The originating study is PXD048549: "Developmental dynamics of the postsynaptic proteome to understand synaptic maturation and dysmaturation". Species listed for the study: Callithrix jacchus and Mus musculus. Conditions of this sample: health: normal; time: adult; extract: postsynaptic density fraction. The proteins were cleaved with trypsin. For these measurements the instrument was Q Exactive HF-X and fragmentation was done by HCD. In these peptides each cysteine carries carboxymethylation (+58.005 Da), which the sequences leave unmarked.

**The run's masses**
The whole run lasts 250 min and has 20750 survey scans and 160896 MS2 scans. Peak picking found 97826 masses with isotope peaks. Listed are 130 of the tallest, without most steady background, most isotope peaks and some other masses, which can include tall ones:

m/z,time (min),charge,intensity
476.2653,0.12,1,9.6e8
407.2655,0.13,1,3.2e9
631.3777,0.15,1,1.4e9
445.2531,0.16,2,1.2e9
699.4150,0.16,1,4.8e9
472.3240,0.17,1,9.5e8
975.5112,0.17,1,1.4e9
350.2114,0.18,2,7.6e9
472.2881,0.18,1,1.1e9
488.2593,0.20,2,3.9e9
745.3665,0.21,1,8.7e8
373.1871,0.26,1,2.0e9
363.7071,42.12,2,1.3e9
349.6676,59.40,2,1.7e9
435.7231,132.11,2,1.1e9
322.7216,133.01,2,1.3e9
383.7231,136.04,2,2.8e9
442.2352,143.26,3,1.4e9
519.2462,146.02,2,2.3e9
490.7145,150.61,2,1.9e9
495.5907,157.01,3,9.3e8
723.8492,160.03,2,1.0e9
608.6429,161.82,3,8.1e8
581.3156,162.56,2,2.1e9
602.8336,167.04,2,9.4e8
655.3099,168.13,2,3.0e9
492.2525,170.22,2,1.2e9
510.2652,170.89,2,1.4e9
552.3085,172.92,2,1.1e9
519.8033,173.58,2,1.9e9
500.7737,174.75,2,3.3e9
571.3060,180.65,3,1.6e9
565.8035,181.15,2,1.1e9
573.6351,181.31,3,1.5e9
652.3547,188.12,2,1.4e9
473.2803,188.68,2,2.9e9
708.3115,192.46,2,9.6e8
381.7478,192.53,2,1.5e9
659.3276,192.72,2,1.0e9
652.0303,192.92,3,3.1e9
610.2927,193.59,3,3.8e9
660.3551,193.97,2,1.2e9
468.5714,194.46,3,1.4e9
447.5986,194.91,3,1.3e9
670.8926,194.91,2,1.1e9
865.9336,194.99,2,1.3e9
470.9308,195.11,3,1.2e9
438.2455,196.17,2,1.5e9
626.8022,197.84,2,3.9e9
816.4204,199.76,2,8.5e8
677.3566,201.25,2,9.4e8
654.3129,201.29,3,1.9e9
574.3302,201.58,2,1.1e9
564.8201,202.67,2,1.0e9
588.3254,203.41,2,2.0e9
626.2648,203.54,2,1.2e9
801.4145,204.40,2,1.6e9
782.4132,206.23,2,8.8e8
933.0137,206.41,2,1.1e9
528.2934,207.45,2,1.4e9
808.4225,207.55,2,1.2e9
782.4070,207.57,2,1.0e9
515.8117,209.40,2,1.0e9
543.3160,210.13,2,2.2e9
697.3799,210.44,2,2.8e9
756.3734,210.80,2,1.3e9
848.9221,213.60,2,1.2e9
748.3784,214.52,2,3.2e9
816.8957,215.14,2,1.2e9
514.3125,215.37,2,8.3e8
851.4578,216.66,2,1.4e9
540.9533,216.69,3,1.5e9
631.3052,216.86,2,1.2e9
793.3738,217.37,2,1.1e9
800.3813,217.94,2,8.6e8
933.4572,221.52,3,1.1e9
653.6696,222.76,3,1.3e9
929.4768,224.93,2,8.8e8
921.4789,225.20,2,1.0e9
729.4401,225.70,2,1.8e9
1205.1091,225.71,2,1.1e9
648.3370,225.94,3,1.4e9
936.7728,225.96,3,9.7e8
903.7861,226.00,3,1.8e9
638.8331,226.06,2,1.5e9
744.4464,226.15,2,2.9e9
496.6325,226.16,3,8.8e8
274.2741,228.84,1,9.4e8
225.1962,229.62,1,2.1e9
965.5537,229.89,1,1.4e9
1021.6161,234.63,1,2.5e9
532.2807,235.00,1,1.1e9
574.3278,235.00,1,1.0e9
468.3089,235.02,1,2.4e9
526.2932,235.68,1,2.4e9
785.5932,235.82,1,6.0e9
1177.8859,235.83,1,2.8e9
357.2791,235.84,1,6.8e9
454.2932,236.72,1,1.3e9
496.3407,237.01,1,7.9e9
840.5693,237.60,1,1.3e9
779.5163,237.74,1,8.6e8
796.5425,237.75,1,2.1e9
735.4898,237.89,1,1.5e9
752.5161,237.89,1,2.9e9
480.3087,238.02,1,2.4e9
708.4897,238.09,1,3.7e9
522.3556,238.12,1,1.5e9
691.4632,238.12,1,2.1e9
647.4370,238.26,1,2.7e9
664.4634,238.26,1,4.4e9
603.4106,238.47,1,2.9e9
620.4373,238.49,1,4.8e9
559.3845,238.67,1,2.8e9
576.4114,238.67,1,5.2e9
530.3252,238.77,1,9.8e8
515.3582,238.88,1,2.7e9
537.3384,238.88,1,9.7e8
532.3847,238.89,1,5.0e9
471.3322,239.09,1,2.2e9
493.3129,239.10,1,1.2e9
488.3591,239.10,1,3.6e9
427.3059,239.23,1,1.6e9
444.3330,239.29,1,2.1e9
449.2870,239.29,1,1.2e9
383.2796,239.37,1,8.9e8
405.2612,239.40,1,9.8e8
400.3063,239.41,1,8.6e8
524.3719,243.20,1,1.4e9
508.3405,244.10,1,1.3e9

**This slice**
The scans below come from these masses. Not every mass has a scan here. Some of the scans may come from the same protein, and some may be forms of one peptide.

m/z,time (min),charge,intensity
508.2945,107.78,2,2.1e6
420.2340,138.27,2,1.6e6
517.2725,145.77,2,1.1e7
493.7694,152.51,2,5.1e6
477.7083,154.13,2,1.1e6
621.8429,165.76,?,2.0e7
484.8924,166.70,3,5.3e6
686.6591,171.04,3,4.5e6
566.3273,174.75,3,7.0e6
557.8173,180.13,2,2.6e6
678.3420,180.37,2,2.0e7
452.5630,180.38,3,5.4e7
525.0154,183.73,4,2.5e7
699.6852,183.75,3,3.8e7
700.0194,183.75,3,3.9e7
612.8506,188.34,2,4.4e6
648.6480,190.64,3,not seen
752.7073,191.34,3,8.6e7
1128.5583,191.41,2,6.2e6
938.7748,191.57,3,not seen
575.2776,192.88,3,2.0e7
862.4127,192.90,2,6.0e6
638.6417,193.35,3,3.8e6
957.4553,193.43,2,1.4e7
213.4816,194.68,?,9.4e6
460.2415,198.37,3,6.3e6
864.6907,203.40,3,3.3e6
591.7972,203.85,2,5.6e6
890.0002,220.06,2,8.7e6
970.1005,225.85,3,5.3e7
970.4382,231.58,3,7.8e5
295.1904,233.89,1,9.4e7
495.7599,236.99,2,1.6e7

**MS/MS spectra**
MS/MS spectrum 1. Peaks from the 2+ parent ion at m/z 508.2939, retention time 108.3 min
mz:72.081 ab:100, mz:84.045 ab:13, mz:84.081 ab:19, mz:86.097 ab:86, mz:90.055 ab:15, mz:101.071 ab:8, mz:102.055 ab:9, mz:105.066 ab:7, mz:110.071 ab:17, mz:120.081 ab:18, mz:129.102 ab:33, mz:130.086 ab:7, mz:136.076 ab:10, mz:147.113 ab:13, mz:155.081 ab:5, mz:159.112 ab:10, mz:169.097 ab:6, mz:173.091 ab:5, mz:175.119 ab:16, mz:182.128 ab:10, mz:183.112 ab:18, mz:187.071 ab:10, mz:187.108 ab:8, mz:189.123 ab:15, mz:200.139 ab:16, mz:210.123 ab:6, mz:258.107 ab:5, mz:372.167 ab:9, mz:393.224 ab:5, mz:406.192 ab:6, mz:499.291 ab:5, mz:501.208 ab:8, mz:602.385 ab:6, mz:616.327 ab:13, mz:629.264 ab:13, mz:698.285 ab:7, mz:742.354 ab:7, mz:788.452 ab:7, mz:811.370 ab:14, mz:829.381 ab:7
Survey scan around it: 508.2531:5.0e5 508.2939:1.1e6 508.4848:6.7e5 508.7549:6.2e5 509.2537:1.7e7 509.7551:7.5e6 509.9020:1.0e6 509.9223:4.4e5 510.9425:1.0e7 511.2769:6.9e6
Peptide: QVGEAVATLK (high, 90%)
Protein: KIAA1217 (KIAA1217, F7IND5)
Ions assigned:
mz,ion
72.081,imm V
84.045,imm E-18
84.081,imm K-17
86.097,imm L/I
101.071,a1
102.055,imm E
129.102,y1-18
130.086,y1-17
147.113,y1
155.081,int AT-18
173.091,int AT
187.071,int GE
200.139,a2
210.123,b2-18
258.107,int GEA
499.291,prec-18^2+
602.385,y6
788.452,y8

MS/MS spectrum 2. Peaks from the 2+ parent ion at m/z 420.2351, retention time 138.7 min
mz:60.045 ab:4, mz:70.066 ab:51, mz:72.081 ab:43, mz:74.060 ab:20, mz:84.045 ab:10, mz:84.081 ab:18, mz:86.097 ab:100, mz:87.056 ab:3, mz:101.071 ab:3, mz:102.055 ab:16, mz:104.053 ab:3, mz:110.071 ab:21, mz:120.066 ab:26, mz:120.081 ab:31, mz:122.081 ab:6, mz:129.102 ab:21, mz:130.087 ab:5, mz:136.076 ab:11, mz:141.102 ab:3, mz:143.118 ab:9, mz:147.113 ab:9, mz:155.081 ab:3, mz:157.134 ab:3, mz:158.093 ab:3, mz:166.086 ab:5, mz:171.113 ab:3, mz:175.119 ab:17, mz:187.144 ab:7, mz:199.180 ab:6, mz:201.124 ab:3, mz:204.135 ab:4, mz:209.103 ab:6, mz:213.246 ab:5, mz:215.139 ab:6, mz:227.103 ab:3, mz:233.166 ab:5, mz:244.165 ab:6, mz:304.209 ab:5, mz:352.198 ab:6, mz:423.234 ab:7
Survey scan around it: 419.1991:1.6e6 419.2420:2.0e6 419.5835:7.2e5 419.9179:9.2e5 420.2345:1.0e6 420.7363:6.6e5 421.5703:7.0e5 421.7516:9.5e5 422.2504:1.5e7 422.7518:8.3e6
Peptide: no peptide assigned

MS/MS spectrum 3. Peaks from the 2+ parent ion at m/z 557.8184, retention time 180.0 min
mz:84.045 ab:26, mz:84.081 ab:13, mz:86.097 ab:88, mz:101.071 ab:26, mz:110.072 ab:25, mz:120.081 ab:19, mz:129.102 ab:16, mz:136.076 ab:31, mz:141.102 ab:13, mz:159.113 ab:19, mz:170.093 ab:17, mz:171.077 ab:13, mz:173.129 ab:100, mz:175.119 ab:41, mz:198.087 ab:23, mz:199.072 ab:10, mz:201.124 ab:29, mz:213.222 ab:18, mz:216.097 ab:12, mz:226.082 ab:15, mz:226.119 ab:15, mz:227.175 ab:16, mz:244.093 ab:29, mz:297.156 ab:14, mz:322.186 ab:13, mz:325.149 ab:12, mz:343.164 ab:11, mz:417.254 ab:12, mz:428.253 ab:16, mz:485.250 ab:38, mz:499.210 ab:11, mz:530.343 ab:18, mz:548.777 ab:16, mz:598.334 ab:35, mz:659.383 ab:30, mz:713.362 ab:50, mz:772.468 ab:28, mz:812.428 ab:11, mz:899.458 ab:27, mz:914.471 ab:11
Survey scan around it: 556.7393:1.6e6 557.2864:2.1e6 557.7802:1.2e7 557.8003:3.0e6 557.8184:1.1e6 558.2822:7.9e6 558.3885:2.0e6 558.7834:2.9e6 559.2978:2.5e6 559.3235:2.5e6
Peptide: ENVLEINKR (high, 90%)
Protein: Disks large homolog 4 (DLG4, U3CC39)
Ions assigned:
mz,ion
84.045,imm E-18
84.081,imm K-17
86.097,imm L/I
175.119,y1
216.097,a2
226.082,b2-18
244.093,b2
325.149,b3-18
343.164,b3
417.254,y3
530.343,y4
659.383,y5
772.468,y6

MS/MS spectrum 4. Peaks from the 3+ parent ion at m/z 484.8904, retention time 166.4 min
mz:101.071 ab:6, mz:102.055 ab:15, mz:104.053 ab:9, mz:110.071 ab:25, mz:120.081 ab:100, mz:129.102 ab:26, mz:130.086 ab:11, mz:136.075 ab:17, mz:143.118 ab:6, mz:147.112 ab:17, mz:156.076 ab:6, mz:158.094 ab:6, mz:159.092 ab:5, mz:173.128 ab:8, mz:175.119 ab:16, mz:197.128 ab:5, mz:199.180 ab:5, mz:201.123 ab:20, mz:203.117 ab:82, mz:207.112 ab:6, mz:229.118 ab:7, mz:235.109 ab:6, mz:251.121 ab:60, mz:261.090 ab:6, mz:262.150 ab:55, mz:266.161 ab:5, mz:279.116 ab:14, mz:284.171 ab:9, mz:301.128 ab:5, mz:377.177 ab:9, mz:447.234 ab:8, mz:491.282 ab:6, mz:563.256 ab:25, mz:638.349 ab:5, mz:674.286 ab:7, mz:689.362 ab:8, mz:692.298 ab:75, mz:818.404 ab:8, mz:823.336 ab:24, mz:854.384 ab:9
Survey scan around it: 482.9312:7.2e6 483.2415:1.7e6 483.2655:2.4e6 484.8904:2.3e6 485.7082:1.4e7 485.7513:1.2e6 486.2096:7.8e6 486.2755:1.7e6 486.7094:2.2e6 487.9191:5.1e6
Peptide: VEGDSFEEIYHK (high, 90%)
Protein: Disks large homolog 4 (DLG4, U3CC39)
Ions assigned:
mz,ion
102.055,imm E
110.071,imm H
120.081,imm F
129.102,y1-18
130.086,y1-17
136.075,imm Y
147.112,y1
201.123,a2
229.118,b2
266.161,y2-18
284.171,y2
447.234,y3
689.362,y5
818.404,y6

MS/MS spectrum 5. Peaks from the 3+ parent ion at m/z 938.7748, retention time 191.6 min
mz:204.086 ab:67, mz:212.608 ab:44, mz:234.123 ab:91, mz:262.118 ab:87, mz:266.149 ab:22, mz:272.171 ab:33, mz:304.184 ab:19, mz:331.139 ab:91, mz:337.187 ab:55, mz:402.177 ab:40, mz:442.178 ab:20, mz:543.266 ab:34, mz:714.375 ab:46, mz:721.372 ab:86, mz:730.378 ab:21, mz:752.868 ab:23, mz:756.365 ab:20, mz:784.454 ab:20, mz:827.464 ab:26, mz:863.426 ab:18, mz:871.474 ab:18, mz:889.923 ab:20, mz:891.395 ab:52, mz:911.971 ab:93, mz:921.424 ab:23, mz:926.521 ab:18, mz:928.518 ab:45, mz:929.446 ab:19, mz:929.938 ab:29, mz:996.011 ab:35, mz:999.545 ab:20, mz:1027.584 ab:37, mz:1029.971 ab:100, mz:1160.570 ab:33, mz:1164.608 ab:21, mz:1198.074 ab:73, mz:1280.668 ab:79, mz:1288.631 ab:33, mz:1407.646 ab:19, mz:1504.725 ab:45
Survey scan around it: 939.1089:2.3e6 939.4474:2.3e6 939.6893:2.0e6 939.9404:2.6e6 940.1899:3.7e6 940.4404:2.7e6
Peptide: NFSAPPAAPPAQCPPSTSWQPQSHPR (high, 90%)
Protein: Potassium voltage-gated channel subfamily Q member 2 (KCNQ2, A0A2R8MZP0)
Ions assigned:
mz,ion
234.123,a2
262.118,b2
266.149,int APP
272.171,y2
331.139,b3-18
337.187,int APPA
402.177,b4-18
721.372,y6
752.868,y13^2+
756.365,b8
1029.971,y18^2+
1198.074,y22^2+
1407.646,b14
1504.725,y13

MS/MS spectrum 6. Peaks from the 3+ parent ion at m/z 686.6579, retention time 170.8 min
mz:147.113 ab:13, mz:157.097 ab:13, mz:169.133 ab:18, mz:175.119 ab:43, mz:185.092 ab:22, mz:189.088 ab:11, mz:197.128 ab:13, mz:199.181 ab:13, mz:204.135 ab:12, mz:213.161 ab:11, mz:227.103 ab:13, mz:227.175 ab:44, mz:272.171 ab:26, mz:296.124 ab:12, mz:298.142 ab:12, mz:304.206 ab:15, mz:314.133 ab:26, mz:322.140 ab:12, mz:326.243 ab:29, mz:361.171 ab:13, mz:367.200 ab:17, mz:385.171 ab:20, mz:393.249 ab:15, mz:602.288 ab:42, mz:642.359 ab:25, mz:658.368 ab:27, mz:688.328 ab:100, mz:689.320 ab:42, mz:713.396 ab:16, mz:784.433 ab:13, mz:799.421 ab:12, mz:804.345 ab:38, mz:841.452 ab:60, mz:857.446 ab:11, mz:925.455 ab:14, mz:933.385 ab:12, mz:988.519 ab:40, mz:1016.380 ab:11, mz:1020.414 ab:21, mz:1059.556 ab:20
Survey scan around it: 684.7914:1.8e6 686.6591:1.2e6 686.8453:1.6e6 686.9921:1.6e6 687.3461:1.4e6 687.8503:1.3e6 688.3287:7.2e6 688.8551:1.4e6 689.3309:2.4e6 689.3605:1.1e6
Peptide: GDAPVDKLELSEDSPNSER (high, 90%)
Protein: KIAA1217 (KIAA1217, F7IND5)
Ions assigned:
mz,ion
175.119,y1
602.288,y5
688.328,y12^2+
689.320,y6
804.345,y7
925.455,b9
933.385,y8
1020.414,y9
Apparently also in the isolation window: SPEAFGAAPLQER, charge 2, m/z 686.85; its peaks: b2 185.092, b3 314.133, b4 385.171, y5 642.359, y6 713.396, y7 784.433, y8 841.452, y9 988.519, y10 1059.556

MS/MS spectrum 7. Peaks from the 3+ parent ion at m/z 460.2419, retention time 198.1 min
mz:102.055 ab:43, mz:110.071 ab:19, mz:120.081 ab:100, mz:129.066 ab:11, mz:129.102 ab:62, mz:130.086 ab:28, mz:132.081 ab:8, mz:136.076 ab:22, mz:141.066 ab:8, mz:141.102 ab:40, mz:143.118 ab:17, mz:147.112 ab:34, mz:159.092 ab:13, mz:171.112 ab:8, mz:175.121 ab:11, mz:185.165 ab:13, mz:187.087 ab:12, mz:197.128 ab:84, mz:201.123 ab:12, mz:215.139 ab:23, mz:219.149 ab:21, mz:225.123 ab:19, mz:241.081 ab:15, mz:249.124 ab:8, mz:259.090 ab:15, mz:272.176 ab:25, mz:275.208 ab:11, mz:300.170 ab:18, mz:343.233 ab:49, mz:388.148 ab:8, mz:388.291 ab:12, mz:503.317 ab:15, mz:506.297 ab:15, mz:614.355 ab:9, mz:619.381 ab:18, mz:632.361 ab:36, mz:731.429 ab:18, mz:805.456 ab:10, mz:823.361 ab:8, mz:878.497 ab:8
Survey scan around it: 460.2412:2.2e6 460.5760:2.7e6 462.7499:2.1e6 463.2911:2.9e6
Peptide: ELEEFVEDLKK (very high, 99%)
Protein: KIAA1217 (KIAA1217, F7IND5)
Ions assigned:
mz,ion
102.055,a1
120.081,imm F
129.102,y1-18
130.086,y1-17
147.112,y1
215.139,a2
225.123,b2-18
275.208,y2
388.291,y3
503.317,y4
614.355,y5-18
632.361,y5
731.429,y6
878.497,y7
Apparently also in the isolation window: LWIYPVK, charge 2, m/z 459.77; its peaks: b2 300.170, y3 343.233, y4 506.297, y5 619.381, y6 805.456

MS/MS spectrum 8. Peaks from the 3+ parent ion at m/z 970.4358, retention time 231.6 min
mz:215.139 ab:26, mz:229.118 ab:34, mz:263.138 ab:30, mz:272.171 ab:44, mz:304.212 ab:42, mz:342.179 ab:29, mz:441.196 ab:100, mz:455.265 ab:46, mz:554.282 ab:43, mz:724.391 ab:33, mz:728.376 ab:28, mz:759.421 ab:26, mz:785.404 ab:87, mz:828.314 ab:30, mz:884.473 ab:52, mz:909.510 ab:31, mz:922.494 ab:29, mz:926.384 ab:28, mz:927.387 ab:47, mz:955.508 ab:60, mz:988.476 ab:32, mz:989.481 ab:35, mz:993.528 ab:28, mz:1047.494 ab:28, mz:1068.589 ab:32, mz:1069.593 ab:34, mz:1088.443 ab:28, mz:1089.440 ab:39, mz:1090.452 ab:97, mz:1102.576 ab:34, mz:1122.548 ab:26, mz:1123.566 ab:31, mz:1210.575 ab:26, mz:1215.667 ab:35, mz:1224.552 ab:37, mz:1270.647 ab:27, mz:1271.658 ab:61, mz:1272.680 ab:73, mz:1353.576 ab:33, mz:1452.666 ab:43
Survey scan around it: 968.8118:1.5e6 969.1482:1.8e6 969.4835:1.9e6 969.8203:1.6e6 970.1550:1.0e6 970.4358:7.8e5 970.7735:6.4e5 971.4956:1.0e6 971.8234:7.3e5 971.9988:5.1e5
Peptide: LEQEFTECFSAIVEGDSFEEIYHK with an M+1 precursor (low, 60%)
Protein: Disks large homolog 4 (DLG4, U3CC39), if the peptide is right
Ions assigned:
mz,ion
215.139,a2
1224.552,y10
1353.576,y11
1452.666,y12

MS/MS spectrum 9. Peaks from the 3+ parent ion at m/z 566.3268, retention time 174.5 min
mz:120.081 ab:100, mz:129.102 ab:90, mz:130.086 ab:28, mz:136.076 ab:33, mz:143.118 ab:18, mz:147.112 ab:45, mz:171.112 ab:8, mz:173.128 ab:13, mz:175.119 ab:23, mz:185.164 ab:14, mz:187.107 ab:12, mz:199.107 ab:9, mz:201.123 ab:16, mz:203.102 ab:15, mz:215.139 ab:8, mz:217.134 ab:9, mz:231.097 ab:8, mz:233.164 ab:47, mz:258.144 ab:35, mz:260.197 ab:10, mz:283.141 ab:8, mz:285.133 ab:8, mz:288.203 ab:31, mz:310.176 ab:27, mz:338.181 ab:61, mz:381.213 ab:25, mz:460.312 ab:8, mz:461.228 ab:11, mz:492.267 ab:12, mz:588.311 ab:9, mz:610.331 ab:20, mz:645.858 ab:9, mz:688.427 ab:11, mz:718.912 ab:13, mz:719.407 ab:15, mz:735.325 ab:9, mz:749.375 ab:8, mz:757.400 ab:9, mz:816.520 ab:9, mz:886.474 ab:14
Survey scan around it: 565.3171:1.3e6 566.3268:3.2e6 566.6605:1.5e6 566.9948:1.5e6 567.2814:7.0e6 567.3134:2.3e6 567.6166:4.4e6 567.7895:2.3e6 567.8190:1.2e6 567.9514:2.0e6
Peptide: FLKEEPHKLDSLLK (high, 90%)
Protein: KIAA1217 (KIAA1217, F7IND5)
Ions assigned:
mz,ion
120.081,imm F
129.102,y1-18
130.086,y1-17
147.112,y1
233.164,a2
260.197,y2
460.312,y4
610.331,b10-18^2+
645.858,y11-18^2+
688.427,y6
718.912,y12^2+
719.407,y12^2+ 13C
816.520,y7

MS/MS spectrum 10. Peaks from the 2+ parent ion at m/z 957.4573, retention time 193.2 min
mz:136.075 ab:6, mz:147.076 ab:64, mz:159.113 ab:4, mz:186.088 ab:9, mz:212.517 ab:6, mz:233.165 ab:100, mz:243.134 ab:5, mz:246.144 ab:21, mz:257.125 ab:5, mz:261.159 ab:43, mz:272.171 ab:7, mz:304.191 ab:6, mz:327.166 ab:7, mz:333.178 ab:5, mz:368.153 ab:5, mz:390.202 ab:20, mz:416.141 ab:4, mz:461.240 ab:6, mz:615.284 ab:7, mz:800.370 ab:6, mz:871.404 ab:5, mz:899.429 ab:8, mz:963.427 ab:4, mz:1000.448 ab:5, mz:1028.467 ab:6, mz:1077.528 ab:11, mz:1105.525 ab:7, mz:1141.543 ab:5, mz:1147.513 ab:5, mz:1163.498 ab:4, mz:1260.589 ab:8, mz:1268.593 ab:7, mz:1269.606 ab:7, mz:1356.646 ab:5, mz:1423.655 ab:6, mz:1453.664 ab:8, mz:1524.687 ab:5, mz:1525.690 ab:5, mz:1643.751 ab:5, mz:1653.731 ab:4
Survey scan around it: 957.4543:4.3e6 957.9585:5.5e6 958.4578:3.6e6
Peptide: FIEAGQYNSHLYGTSVQ (very high, 99%)
Protein: Disks large homolog 4 (DLG4, U3CC39)
Ions assigned:
mz,ion
136.075,imm Y
147.076,y1
186.088,int GQ
233.165,a2
243.134,int IE
246.144,y2
257.125,int AGQ
261.159,b2
333.178,y3
390.202,b3
461.240,b4
1105.525,y10
1147.513,b10
1260.589,b11
1268.593,y11
1269.606,y11 13C
1423.655,b12
1453.664,y13
1524.687,y14
1525.690,y14 13C
1653.731,y15

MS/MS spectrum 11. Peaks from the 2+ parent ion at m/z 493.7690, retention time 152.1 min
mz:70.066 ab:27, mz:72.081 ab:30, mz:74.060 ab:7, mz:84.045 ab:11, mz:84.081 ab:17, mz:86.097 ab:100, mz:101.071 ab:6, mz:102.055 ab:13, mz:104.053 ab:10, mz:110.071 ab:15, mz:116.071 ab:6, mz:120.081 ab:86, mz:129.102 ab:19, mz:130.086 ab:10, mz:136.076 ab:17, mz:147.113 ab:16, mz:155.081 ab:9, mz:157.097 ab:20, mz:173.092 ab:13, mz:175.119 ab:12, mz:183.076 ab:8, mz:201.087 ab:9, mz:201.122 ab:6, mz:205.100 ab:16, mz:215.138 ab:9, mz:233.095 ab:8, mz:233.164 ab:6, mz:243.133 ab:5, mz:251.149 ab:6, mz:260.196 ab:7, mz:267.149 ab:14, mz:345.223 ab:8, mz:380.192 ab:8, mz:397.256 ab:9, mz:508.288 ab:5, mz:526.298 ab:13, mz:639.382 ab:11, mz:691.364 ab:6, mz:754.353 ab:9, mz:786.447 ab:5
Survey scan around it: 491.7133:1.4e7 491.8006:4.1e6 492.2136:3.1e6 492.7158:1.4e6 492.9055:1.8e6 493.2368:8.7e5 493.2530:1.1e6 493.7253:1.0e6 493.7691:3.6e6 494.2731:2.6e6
Peptide: EAFLEHLK (very high, 99%)
Protein: KIAA1217 (KIAA1217, F7IND5)
Ions assigned:
mz,ion
84.045,imm E-18
84.081,imm K-17
86.097,imm L/I
102.055,a1
110.071,imm H
120.081,imm F
129.102,y1-18
130.086,y1-17
147.113,y1
173.092,a2
183.076,b2-18
201.087,b2
215.138,int LE-28
243.133,int LE
251.149,int HL
260.196,y2
380.192,int LEH
397.256,y3
508.288,y4-18
526.298,y4
639.382,y5
786.447,y6

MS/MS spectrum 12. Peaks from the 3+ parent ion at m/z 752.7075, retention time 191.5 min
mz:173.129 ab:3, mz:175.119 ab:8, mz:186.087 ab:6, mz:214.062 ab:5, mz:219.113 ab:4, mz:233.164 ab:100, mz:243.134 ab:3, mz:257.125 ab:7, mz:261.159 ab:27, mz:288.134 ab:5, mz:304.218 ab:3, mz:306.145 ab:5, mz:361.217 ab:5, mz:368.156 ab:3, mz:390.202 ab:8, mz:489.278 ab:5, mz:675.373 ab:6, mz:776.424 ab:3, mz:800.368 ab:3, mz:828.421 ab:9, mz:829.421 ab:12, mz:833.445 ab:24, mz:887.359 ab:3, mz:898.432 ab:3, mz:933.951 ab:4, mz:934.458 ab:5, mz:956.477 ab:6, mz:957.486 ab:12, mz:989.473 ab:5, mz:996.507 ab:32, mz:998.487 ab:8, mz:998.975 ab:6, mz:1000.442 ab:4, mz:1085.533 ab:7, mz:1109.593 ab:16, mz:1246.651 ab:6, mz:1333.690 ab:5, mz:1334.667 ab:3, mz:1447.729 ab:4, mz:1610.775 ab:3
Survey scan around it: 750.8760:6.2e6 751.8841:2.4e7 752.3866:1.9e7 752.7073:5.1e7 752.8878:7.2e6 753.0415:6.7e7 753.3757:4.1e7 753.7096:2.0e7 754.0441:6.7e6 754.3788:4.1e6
Relative to scan 10, this peptide measures about 342.20 Da heavier. Recurring here: that scan's b2 and b3. Moved by the same mass: scan 10's y1 to 489.278 (y4 here), y3 to 675.373 (y6 here), y10 to 1447.729 (y13 here), y11 to 1610.775 (y14 here).
Peptide: FIEAGQYNSHLYGTSVQSVR (very high, 99%)
Protein: Disks large homolog 4 (DLG4, U3CC39)
Ions assigned:
mz,ion
175.119,y1
186.087,int GQ
233.164,a2
243.134,int IE
257.125,int AGQ
261.159,b2
361.217,y3
390.202,b3
489.278,y4
675.373,y6
776.424,y7
833.445,y8
898.432,y16^2+
933.951,y17^2+
934.458,y17^2+ 13C
989.473,y18-18^2+
996.507,y9
998.487,y18^2+
1109.593,y10
1246.651,y11
1333.690,y12
1447.729,y13
1610.775,y14

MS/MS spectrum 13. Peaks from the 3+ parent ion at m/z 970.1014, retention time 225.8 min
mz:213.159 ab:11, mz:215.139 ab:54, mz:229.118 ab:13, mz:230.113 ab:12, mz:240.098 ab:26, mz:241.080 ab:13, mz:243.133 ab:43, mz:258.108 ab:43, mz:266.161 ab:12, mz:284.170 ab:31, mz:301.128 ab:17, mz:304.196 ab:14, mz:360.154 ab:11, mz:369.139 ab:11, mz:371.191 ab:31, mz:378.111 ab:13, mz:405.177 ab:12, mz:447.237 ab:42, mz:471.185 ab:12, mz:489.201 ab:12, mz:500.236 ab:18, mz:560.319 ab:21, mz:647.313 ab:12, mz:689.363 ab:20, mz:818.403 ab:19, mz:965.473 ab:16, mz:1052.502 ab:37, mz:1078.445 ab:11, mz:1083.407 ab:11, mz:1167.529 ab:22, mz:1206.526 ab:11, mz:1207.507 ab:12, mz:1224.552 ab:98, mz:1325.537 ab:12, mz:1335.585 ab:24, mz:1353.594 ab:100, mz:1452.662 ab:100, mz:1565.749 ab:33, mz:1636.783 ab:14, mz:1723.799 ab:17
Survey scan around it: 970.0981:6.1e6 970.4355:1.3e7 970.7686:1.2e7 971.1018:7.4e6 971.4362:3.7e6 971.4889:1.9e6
Against scan 4, the neutral mass is about 1455.63 Da heavier. Shared peaks include scan 4's y2, y3, y5 and y6.
Peptide: LEQEFTECFSAIVEGDSFEEIYHK (very high, 99%)
Protein: Disks large homolog 4 (DLG4, U3CC39)
Ions assigned:
mz,ion
213.159,int IV
215.139,a2
229.118,int VE
230.113,int EQ-28
240.098,int EQ-18
243.133,b2
258.108,int EQ
266.161,y2-18
284.170,y2
301.128,int YH
371.191,b3
405.177,int QEF
447.237,y3
500.236,b4
560.319,y4
689.363,y5
818.403,y6
965.473,y7
1052.502,y8
1167.529,y9
1224.552,y10
1325.537,b11-18
1335.585,y11-18
1353.594,y11
1452.662,y12
1565.749,y13
1636.783,y14

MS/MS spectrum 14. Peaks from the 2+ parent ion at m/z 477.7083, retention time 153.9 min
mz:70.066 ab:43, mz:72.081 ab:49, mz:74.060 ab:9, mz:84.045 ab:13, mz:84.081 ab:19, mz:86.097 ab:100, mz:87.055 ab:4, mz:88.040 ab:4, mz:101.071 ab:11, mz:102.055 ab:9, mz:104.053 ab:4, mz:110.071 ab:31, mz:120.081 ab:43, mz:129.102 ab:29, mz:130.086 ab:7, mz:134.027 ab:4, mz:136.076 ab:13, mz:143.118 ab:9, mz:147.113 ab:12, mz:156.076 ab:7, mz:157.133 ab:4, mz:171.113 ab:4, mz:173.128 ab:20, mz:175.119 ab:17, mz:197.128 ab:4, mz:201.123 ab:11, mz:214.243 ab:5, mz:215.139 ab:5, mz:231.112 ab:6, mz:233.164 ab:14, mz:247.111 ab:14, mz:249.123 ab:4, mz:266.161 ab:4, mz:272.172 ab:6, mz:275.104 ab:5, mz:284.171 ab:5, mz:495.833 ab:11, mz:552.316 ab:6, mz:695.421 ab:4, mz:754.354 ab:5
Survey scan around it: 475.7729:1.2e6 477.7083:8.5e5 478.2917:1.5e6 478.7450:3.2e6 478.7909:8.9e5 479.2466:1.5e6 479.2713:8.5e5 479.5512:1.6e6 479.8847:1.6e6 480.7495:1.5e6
Peptide: LCLMCQK (moderate, 80%)
Protein: RING finger protein 214 (Rnf214, Q8BFU3, Mus musculus), if the peptide is right
Ions assigned:
mz,ion
84.045,imm Q-17
84.081,imm K-17
86.097,imm L/I
101.071,imm Q
104.053,imm M
129.102,y1-18
130.086,y1-17
147.113,y1
247.111,a2
275.104,b2

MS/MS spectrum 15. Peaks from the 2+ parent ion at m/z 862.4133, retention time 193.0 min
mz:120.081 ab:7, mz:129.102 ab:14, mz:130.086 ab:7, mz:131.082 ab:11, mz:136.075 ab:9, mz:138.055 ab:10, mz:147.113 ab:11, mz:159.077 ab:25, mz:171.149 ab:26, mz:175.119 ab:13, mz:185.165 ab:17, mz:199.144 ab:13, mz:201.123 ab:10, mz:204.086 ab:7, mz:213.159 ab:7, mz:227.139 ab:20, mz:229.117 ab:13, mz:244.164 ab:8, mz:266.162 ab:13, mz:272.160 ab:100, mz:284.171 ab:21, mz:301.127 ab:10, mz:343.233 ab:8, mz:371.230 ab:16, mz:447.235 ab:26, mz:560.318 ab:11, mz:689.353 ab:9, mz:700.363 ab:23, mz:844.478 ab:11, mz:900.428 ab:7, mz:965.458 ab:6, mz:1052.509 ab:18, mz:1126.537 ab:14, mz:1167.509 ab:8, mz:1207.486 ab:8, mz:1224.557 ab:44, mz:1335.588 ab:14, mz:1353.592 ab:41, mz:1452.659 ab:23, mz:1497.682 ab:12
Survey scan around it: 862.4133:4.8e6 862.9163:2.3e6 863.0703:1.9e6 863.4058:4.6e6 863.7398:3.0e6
Against scan 4, this peptide measures about 271.16 Da heavier. Shared peaks include that scan's y1, y2, y3 and y5.
Peptide: SAIVEGDSFEEIYHK (very high, 99%)
Protein: Disks large homolog 4 (DLG4, U3CC39)
Ions assigned:
mz,ion
120.081,imm F
129.102,y1-18
130.086,y1-17
131.082,a2
136.075,imm Y
147.113,y1
159.077,b2
185.165,int IV-28
201.123,int VE-28
213.159,int IV
229.117,int VE
244.164,a3
266.162,y2-18
272.160,b3
284.171,y2
301.127,int YH
343.233,a4
371.230,b4
447.235,y3
560.318,y4
689.353,y5
965.458,y7
1052.509,y8
1224.557,y10
1335.588,y11-18
1353.592,y11
1452.659,y12

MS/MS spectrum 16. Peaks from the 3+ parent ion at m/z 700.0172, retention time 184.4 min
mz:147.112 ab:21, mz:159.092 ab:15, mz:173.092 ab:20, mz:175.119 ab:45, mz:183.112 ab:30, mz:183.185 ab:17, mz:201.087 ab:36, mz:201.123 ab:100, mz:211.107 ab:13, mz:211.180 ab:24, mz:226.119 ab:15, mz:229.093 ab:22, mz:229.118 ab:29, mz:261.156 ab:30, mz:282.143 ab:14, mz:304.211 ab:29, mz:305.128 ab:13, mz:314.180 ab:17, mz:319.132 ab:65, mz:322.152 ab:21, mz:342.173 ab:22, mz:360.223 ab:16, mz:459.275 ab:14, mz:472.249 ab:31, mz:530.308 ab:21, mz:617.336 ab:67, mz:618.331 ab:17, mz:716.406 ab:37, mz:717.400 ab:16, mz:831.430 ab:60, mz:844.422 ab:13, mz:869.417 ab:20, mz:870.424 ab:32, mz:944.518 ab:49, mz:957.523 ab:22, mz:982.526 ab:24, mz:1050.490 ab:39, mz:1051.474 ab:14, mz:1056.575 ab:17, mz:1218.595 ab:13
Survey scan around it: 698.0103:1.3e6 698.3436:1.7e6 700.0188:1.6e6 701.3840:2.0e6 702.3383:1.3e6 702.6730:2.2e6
Peptide: EVAEQGKHCILDVSANAVR with an M+1 precursor (high, 95%)
Protein: Disks large homolog 4 (DLG4, U3CC39)
Ions assigned:
mz,ion
173.092,int AE-28
175.119,y1
201.087,int AE
201.123,a2
211.107,b2-18
229.118,b2
282.143,b3-18
314.180,int QGK
530.308,y5
617.336,y6
716.406,y7
831.430,y8
944.518,y9

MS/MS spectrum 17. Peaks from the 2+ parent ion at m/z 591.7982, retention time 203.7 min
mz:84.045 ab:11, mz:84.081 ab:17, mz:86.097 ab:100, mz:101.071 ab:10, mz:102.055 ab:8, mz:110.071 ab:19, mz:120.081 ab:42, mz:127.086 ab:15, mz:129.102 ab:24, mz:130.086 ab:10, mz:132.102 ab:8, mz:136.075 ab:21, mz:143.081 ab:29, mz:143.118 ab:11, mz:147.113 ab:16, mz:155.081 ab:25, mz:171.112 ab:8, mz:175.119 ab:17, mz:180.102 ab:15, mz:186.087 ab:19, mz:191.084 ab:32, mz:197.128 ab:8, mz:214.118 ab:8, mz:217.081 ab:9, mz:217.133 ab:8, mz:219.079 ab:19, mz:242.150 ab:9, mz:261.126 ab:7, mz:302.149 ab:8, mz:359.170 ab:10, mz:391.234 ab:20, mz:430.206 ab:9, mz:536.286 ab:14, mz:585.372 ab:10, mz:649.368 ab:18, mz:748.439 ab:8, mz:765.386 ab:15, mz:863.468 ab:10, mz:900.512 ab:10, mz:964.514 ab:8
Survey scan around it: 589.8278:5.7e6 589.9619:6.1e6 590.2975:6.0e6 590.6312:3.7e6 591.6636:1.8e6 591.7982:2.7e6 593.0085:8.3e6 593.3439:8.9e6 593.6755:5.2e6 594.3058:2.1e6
Peptide: SMTDVLTM(ox)LR (very high, 99%)
Protein: KIAA1217 (KIAA1217, F7IND5)
Ions assigned:
mz,ion
86.097,imm L/I
175.119,y1
191.084,a2
219.079,b2
536.286,y4
585.372,y5-64
649.368,y5
748.439,y6
863.468,y7
900.512,y8-64
964.514,y8

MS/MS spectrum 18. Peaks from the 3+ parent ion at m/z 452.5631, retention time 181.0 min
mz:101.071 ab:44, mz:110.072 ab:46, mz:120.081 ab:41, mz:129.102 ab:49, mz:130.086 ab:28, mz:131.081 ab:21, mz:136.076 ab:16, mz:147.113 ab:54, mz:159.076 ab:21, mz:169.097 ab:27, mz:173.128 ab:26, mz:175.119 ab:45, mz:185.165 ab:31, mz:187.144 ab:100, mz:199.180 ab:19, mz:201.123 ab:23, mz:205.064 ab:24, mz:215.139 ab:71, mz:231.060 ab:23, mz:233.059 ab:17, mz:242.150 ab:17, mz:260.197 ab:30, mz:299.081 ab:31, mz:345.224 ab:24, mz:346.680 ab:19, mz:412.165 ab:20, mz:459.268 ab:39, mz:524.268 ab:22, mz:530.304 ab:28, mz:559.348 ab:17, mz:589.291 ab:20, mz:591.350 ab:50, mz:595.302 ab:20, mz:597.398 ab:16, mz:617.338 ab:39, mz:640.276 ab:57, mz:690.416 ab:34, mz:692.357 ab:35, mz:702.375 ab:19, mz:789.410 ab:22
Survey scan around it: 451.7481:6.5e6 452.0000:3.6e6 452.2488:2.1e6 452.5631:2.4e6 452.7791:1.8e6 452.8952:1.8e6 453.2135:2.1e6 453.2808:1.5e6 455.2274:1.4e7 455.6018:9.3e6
Peptide: HCILDVSANAVR (very high, 99%)
Protein: Disks large homolog 4 (DLG4, U3CC39)
Ions assigned:
mz,ion
110.072,imm H
175.119,y1
299.081,b2
345.224,y3
412.165,b3
459.268,y4
530.304,y5
617.338,y6
640.276,b5

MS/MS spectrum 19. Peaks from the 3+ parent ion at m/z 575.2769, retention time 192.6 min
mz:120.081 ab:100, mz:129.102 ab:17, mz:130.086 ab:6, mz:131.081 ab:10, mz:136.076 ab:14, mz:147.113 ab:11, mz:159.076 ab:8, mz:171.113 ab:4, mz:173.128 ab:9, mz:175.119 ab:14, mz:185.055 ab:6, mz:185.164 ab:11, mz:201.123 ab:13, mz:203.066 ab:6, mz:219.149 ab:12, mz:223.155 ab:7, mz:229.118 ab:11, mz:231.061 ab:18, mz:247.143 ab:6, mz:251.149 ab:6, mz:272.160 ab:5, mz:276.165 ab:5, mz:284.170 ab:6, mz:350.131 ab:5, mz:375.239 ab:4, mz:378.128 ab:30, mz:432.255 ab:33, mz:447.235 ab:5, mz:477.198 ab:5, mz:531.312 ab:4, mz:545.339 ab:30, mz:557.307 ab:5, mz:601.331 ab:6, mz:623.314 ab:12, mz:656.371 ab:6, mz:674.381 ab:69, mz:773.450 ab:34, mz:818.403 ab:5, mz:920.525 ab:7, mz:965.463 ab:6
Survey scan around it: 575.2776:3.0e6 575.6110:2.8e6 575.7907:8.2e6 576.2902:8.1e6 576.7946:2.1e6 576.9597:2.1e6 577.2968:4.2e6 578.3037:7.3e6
Same neutral mass as scan 15, in a different charge state and at about the same time. Recurring here: that scan's b2, b3, y1, y2, y3 and y7.
Peptide: SAIVEGDSFEEIYHK (high, 95%)
Protein: Disks large homolog 4 (DLG4, U3CC39)
Ions assigned:
mz,ion
120.081,imm F
129.102,y1-18
130.086,y1-17
131.081,a2
136.076,imm Y
147.113,y1
159.076,b2
272.160,b3
284.170,y2
350.131,int DSF
447.235,y3
818.403,y6
965.463,y7

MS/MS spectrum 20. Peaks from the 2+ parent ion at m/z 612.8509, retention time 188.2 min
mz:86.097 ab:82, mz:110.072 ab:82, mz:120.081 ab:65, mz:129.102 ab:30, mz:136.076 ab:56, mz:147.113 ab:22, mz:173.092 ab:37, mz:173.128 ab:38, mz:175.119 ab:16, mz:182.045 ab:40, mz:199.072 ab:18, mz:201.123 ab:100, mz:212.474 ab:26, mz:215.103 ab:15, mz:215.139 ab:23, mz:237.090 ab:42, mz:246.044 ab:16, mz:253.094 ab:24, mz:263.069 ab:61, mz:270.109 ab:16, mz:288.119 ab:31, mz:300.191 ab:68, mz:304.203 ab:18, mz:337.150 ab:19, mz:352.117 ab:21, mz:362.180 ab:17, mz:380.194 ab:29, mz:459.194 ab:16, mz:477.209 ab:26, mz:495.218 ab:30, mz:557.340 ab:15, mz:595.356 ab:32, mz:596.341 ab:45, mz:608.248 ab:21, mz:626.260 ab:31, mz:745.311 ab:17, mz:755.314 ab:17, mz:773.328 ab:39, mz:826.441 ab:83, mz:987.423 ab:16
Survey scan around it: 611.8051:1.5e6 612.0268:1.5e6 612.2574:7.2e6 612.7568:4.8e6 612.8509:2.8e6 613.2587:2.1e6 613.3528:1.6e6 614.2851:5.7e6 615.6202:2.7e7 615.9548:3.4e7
Peptide: SIVVPGN(deam)ATIPR (moderate, 70%)
Protein: KIAA1217 (KIAA1217, F7IND5), if the peptide is right
Ions assigned:
mz,ion
86.097,imm L/I
173.128,a2
175.119,y1
201.123,b2
270.109,int PGN(deam)
288.119,int N(deam)AT
300.191,b3
557.340,y5
826.441,y8

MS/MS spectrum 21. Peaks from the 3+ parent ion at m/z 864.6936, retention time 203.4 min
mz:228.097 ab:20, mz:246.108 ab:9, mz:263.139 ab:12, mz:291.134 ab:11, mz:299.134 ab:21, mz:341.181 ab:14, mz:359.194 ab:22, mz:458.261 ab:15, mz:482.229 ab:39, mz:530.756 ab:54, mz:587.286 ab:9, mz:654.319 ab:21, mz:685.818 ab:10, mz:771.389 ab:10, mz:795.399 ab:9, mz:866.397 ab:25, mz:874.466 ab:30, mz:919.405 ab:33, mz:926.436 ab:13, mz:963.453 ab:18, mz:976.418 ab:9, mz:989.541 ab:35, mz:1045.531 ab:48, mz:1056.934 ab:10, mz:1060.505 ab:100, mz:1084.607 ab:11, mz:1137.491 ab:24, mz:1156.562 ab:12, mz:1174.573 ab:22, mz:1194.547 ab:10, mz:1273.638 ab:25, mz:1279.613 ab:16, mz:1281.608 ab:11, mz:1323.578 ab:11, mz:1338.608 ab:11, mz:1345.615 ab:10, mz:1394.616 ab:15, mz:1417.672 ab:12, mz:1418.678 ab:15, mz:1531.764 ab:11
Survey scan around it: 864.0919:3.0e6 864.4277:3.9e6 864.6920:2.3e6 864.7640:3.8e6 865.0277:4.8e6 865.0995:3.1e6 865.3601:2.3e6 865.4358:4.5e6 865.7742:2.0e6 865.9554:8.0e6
Peptide: SASAYCNPSMQAEMHMEQSLYR (high, 90%)
Protein: KIAA1217 (KIAA1217, F7IND5)
Ions assigned:
mz,ion
228.097,b3-18
246.108,b3
299.134,b4-18
795.399,y6
919.405,y15^2+
926.436,y7
976.418,y16^2+
1056.934,y17^2+
1194.547,y9
1323.578,y10
1394.616,y11
Apparently also in the isolation window: SSSTGNLLDKDDLAIPPPDYGATSR, charge 3, m/z 864.09; its peaks: y6 654.319, y8 866.397, y9 963.453, y10 1060.505, b14 1417.672

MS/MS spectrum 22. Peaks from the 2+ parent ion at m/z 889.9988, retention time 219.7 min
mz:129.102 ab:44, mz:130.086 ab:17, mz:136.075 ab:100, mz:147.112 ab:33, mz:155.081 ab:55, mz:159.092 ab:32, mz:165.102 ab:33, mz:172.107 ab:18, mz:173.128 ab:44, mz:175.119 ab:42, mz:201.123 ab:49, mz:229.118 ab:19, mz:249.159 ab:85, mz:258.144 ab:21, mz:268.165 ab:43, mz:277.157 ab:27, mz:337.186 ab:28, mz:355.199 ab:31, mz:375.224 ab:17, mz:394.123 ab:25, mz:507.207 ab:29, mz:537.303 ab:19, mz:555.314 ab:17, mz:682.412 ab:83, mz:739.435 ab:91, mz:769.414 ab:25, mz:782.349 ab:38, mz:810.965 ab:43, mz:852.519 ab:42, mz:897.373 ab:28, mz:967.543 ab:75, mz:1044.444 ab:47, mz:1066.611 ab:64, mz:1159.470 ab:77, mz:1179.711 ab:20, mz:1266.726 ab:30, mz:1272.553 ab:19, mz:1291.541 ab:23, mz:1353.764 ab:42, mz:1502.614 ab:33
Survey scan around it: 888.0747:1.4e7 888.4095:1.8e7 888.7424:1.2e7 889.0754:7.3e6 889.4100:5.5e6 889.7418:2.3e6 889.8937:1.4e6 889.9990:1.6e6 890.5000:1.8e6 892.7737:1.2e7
Peptide: SAPGLSSLVDLGPPLVEK (very high, 99%)
Protein: KIAA1217 (KIAA1217, F7IND5)
Ions assigned:
mz,ion
129.102,y1-18
130.086,y1-17
147.112,y1
258.144,y2-18
268.165,int PGL
355.199,int PGLS
375.224,y3
555.314,int PGLSSL
682.412,y6
739.435,y7
810.965,y16^2+
852.519,y8
967.543,y9
1066.611,y10
1179.711,y11
1266.726,y12
1353.764,y13

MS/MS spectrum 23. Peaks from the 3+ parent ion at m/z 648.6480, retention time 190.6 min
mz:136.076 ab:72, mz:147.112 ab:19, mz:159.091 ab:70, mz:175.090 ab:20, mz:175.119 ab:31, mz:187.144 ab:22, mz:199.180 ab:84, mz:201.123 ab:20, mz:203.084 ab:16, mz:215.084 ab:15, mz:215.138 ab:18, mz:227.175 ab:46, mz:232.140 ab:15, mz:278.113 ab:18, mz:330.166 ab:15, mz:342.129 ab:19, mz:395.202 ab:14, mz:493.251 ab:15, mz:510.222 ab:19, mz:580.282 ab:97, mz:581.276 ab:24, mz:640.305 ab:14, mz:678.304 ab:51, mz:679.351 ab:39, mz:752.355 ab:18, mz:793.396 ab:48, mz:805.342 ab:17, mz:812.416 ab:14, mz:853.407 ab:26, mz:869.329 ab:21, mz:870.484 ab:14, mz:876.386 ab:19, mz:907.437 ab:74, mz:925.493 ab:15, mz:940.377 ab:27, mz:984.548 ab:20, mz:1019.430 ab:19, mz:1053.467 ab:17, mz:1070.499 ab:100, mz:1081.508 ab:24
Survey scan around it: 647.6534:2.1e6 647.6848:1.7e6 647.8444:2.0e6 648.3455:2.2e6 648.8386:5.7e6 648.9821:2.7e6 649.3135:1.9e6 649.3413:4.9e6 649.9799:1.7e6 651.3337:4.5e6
Peptide: TKGPVEAELPEDPSMMGR (high, 85%)
Protein: Potassium voltage-gated channel subfamily Q member 2 (KCNQ2, A0A2R8MZP0)
Ions assigned:
mz,ion
175.119,y1
232.140,y2
510.222,y9^2+
678.304,y6
812.416,b8
925.493,b9
1019.430,y9
Apparently also in the isolation window: LLYNNVSNFGR, charge 2, m/z 648.84; its peaks: b2 227.175, y4 493.251, y5 580.282, y6 679.351, y7 793.396, y8 907.437, y9 1070.499

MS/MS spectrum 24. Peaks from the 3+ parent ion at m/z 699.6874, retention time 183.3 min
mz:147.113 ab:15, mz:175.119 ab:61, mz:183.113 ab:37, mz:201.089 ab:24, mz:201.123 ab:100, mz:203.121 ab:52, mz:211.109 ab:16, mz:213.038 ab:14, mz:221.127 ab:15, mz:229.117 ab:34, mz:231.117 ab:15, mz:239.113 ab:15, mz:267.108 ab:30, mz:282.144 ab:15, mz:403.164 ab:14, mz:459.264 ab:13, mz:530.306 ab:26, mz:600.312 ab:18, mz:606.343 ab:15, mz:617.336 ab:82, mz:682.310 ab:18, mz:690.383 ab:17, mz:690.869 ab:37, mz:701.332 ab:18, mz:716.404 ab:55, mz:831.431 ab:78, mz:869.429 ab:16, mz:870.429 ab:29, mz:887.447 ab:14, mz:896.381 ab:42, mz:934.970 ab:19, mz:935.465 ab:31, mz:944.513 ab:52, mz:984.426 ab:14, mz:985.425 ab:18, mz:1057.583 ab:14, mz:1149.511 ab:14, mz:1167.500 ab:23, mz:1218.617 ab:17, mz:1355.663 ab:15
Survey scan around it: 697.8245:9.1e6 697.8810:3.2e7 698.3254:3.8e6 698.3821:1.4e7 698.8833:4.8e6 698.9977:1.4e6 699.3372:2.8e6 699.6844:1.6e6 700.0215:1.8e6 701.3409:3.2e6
Compared with scan 18, the neutral mass is about 741.37 Da heavier. Recurring here: scan 18's y1, y4, y5 and y6.
Peptide: EVAEQGKHCILDVSANAVR (very high, 99%)
Protein: Disks large homolog 4 (DLG4, U3CC39)
Ions assigned:
mz,ion
175.119,y1
201.123,a2
211.109,b2-18
229.117,b2
282.144,b3-18
459.264,y4
530.306,y5
600.312,y6-17
617.336,y6
682.310,b12-18^2+
716.404,y7
831.431,y8
934.970,y17^2+
935.465,y17^2+ 13C
944.513,y9
1057.583,y10
1218.617,y11
1355.663,y12

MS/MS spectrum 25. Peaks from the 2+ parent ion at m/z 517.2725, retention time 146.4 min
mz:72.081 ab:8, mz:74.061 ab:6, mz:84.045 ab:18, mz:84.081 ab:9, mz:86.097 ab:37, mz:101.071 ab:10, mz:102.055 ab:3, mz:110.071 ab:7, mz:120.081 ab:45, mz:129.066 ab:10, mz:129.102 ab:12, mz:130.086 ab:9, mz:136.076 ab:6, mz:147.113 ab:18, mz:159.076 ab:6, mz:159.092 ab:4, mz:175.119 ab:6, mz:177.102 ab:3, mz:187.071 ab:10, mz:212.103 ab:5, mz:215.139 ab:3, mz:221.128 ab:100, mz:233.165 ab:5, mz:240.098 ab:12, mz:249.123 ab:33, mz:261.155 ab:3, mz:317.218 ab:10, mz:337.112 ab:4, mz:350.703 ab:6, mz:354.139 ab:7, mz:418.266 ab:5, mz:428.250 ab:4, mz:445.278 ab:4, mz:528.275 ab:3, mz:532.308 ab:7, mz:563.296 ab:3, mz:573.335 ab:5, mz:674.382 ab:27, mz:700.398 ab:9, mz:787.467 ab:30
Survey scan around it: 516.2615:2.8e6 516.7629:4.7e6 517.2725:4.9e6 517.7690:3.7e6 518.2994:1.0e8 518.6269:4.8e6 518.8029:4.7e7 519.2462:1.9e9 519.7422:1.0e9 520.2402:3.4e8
Peptide: GEFPTLQNK (high, 90%)
Protein: KIAA1217 (KIAA1217, F7IND5)
Ions assigned:
mz,ion
74.061,imm T
84.045,imm E-18
84.081,imm K-17
86.097,imm L/I
101.071,imm Q
102.055,imm E
120.081,imm F
129.102,y1-18
130.086,y1-17
147.113,y1
159.076,a2
187.071,b2
261.155,y2
350.703,y6^2+
700.398,y6

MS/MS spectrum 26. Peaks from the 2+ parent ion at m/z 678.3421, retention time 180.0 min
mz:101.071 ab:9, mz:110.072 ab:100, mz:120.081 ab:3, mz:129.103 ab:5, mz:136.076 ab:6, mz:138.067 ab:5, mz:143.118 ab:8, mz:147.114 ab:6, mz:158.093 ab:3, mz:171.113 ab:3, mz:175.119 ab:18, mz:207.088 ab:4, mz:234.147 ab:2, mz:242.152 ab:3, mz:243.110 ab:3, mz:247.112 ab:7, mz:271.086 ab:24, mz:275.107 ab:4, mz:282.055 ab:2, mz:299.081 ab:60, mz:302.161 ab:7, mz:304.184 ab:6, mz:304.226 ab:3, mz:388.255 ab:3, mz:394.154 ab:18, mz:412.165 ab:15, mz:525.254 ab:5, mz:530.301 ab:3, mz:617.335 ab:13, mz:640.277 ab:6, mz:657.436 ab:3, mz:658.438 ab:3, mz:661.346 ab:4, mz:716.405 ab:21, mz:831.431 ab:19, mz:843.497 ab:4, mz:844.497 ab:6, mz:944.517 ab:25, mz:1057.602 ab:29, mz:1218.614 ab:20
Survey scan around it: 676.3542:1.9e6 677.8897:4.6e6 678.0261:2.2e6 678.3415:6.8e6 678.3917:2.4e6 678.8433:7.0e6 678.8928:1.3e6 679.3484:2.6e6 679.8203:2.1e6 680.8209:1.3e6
Same neutral mass as scan 18, in a different charge state. Recurring here: that scan's b2, b3, b5, y1, y5 and y6.
Peptide: HCILDVSANAVR (very high, 99%)
Protein: Disks large homolog 4 (DLG4, U3CC39)
Ions assigned:
mz,ion
110.072,imm H
143.118,int AV-28
158.093,y1-17
171.113,int AV
175.119,y1
247.112,int CI-28
271.086,a2
275.107,int CI
299.081,b2
394.154,b3-18
412.165,b3
525.254,b4
530.301,y5
617.335,y6
640.277,b5
716.405,y7
831.431,y8
944.517,y9
1057.602,y10
1218.614,y11

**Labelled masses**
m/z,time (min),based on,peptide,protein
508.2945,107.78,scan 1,QVGEAVATLK,KIAA1217 (F7IND5)
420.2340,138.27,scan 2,no label,-
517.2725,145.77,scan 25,GEFPTLQNK,KIAA1217 (F7IND5)
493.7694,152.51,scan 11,EAFLEHLK,KIAA1217 (F7IND5)
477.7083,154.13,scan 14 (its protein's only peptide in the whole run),LCLMCQK (uncertain),"Rnf214, if the peptide is right (rests on one peptide)"
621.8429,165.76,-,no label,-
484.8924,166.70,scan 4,VEGDSFEEIYHK,DLG4
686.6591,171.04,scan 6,GDAPVDKLELSEDSPNSER,KIAA1217 (F7IND5)
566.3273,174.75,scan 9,FLKEEPHKLDSLLK,KIAA1217 (F7IND5)
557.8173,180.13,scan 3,ENVLEINKR,DLG4
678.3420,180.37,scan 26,HCILDVSANAVR,DLG4
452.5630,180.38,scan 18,HCILDVSANAVR,DLG4
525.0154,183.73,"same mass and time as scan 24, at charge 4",EVAEQGKHCILDVSANAVR,DLG4
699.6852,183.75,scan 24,EVAEQGKHCILDVSANAVR,DLG4
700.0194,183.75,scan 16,EVAEQGKHCILDVSANAVR with an M+1 precursor,DLG4
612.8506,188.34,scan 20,SIVVPGN(deam)ATIPR (uncertain),"KIAA1217 (F7IND5), if the peptide is right"
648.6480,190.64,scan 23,TKGPVEAELPEDPSMMGR,KCNQ2
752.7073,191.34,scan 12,FIEAGQYNSHLYGTSVQSVR,DLG4
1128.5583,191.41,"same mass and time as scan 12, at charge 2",FIEAGQYNSHLYGTSVQSVR,DLG4
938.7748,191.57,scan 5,NFSAPPAAPPAQCPPSTSWQPQSHPR,KCNQ2
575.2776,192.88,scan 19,SAIVEGDSFEEIYHK,DLG4
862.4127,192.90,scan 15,SAIVEGDSFEEIYHK,DLG4
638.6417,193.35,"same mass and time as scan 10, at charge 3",FIEAGQYNSHLYGTSVQ,DLG4
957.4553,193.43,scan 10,FIEAGQYNSHLYGTSVQ,DLG4
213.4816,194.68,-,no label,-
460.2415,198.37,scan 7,ELEEFVEDLKK,KIAA1217 (F7IND5)
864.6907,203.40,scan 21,SASAYCNPSMQAEMHMEQSLYR,KIAA1217 (F7IND5)
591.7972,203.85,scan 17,SMTDVLTM(ox)LR,KIAA1217 (F7IND5)
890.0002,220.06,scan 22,SAPGLSSLVDLGPPLVEK,KIAA1217 (F7IND5)
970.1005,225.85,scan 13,LEQEFTECFSAIVEGDSFEEIYHK,DLG4
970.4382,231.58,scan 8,LEQEFTECFSAIVEGDSFEEIYHK with an M+1 precursor (uncertain),"DLG4, if the peptide is right"
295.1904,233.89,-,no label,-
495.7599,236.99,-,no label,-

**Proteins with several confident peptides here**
- Scans 1, 6, 7, 9, 11, 17, 21, 22 and 25: 9 peptides of KIAA1217 (KIAA1217, F7IND5). These scans cover residues 91-98, 431-452, 526-543, 727-737, 760-778, 792-805, 809-818 and 1029-1047 of its 1967 residues. Scan 20 may belong here too.
- Scans 3, 4, 10, 12, 13, 15, 16, 18, 19, 24 and 26: 8 peptides of Disks large homolog 4 (DLG4, U3CC39). These scans cover residues 598-636, 656-664 and 680-703 of its 724 residues. Scan 8 may belong here too.
- Scans 5 and 23: 2 peptides of Potassium voltage-gated channel subfamily Q member 2 (KCNQ2, A0A2R8MZP0). These scans cover residues 641-658 and 736-761 of its 908 residues.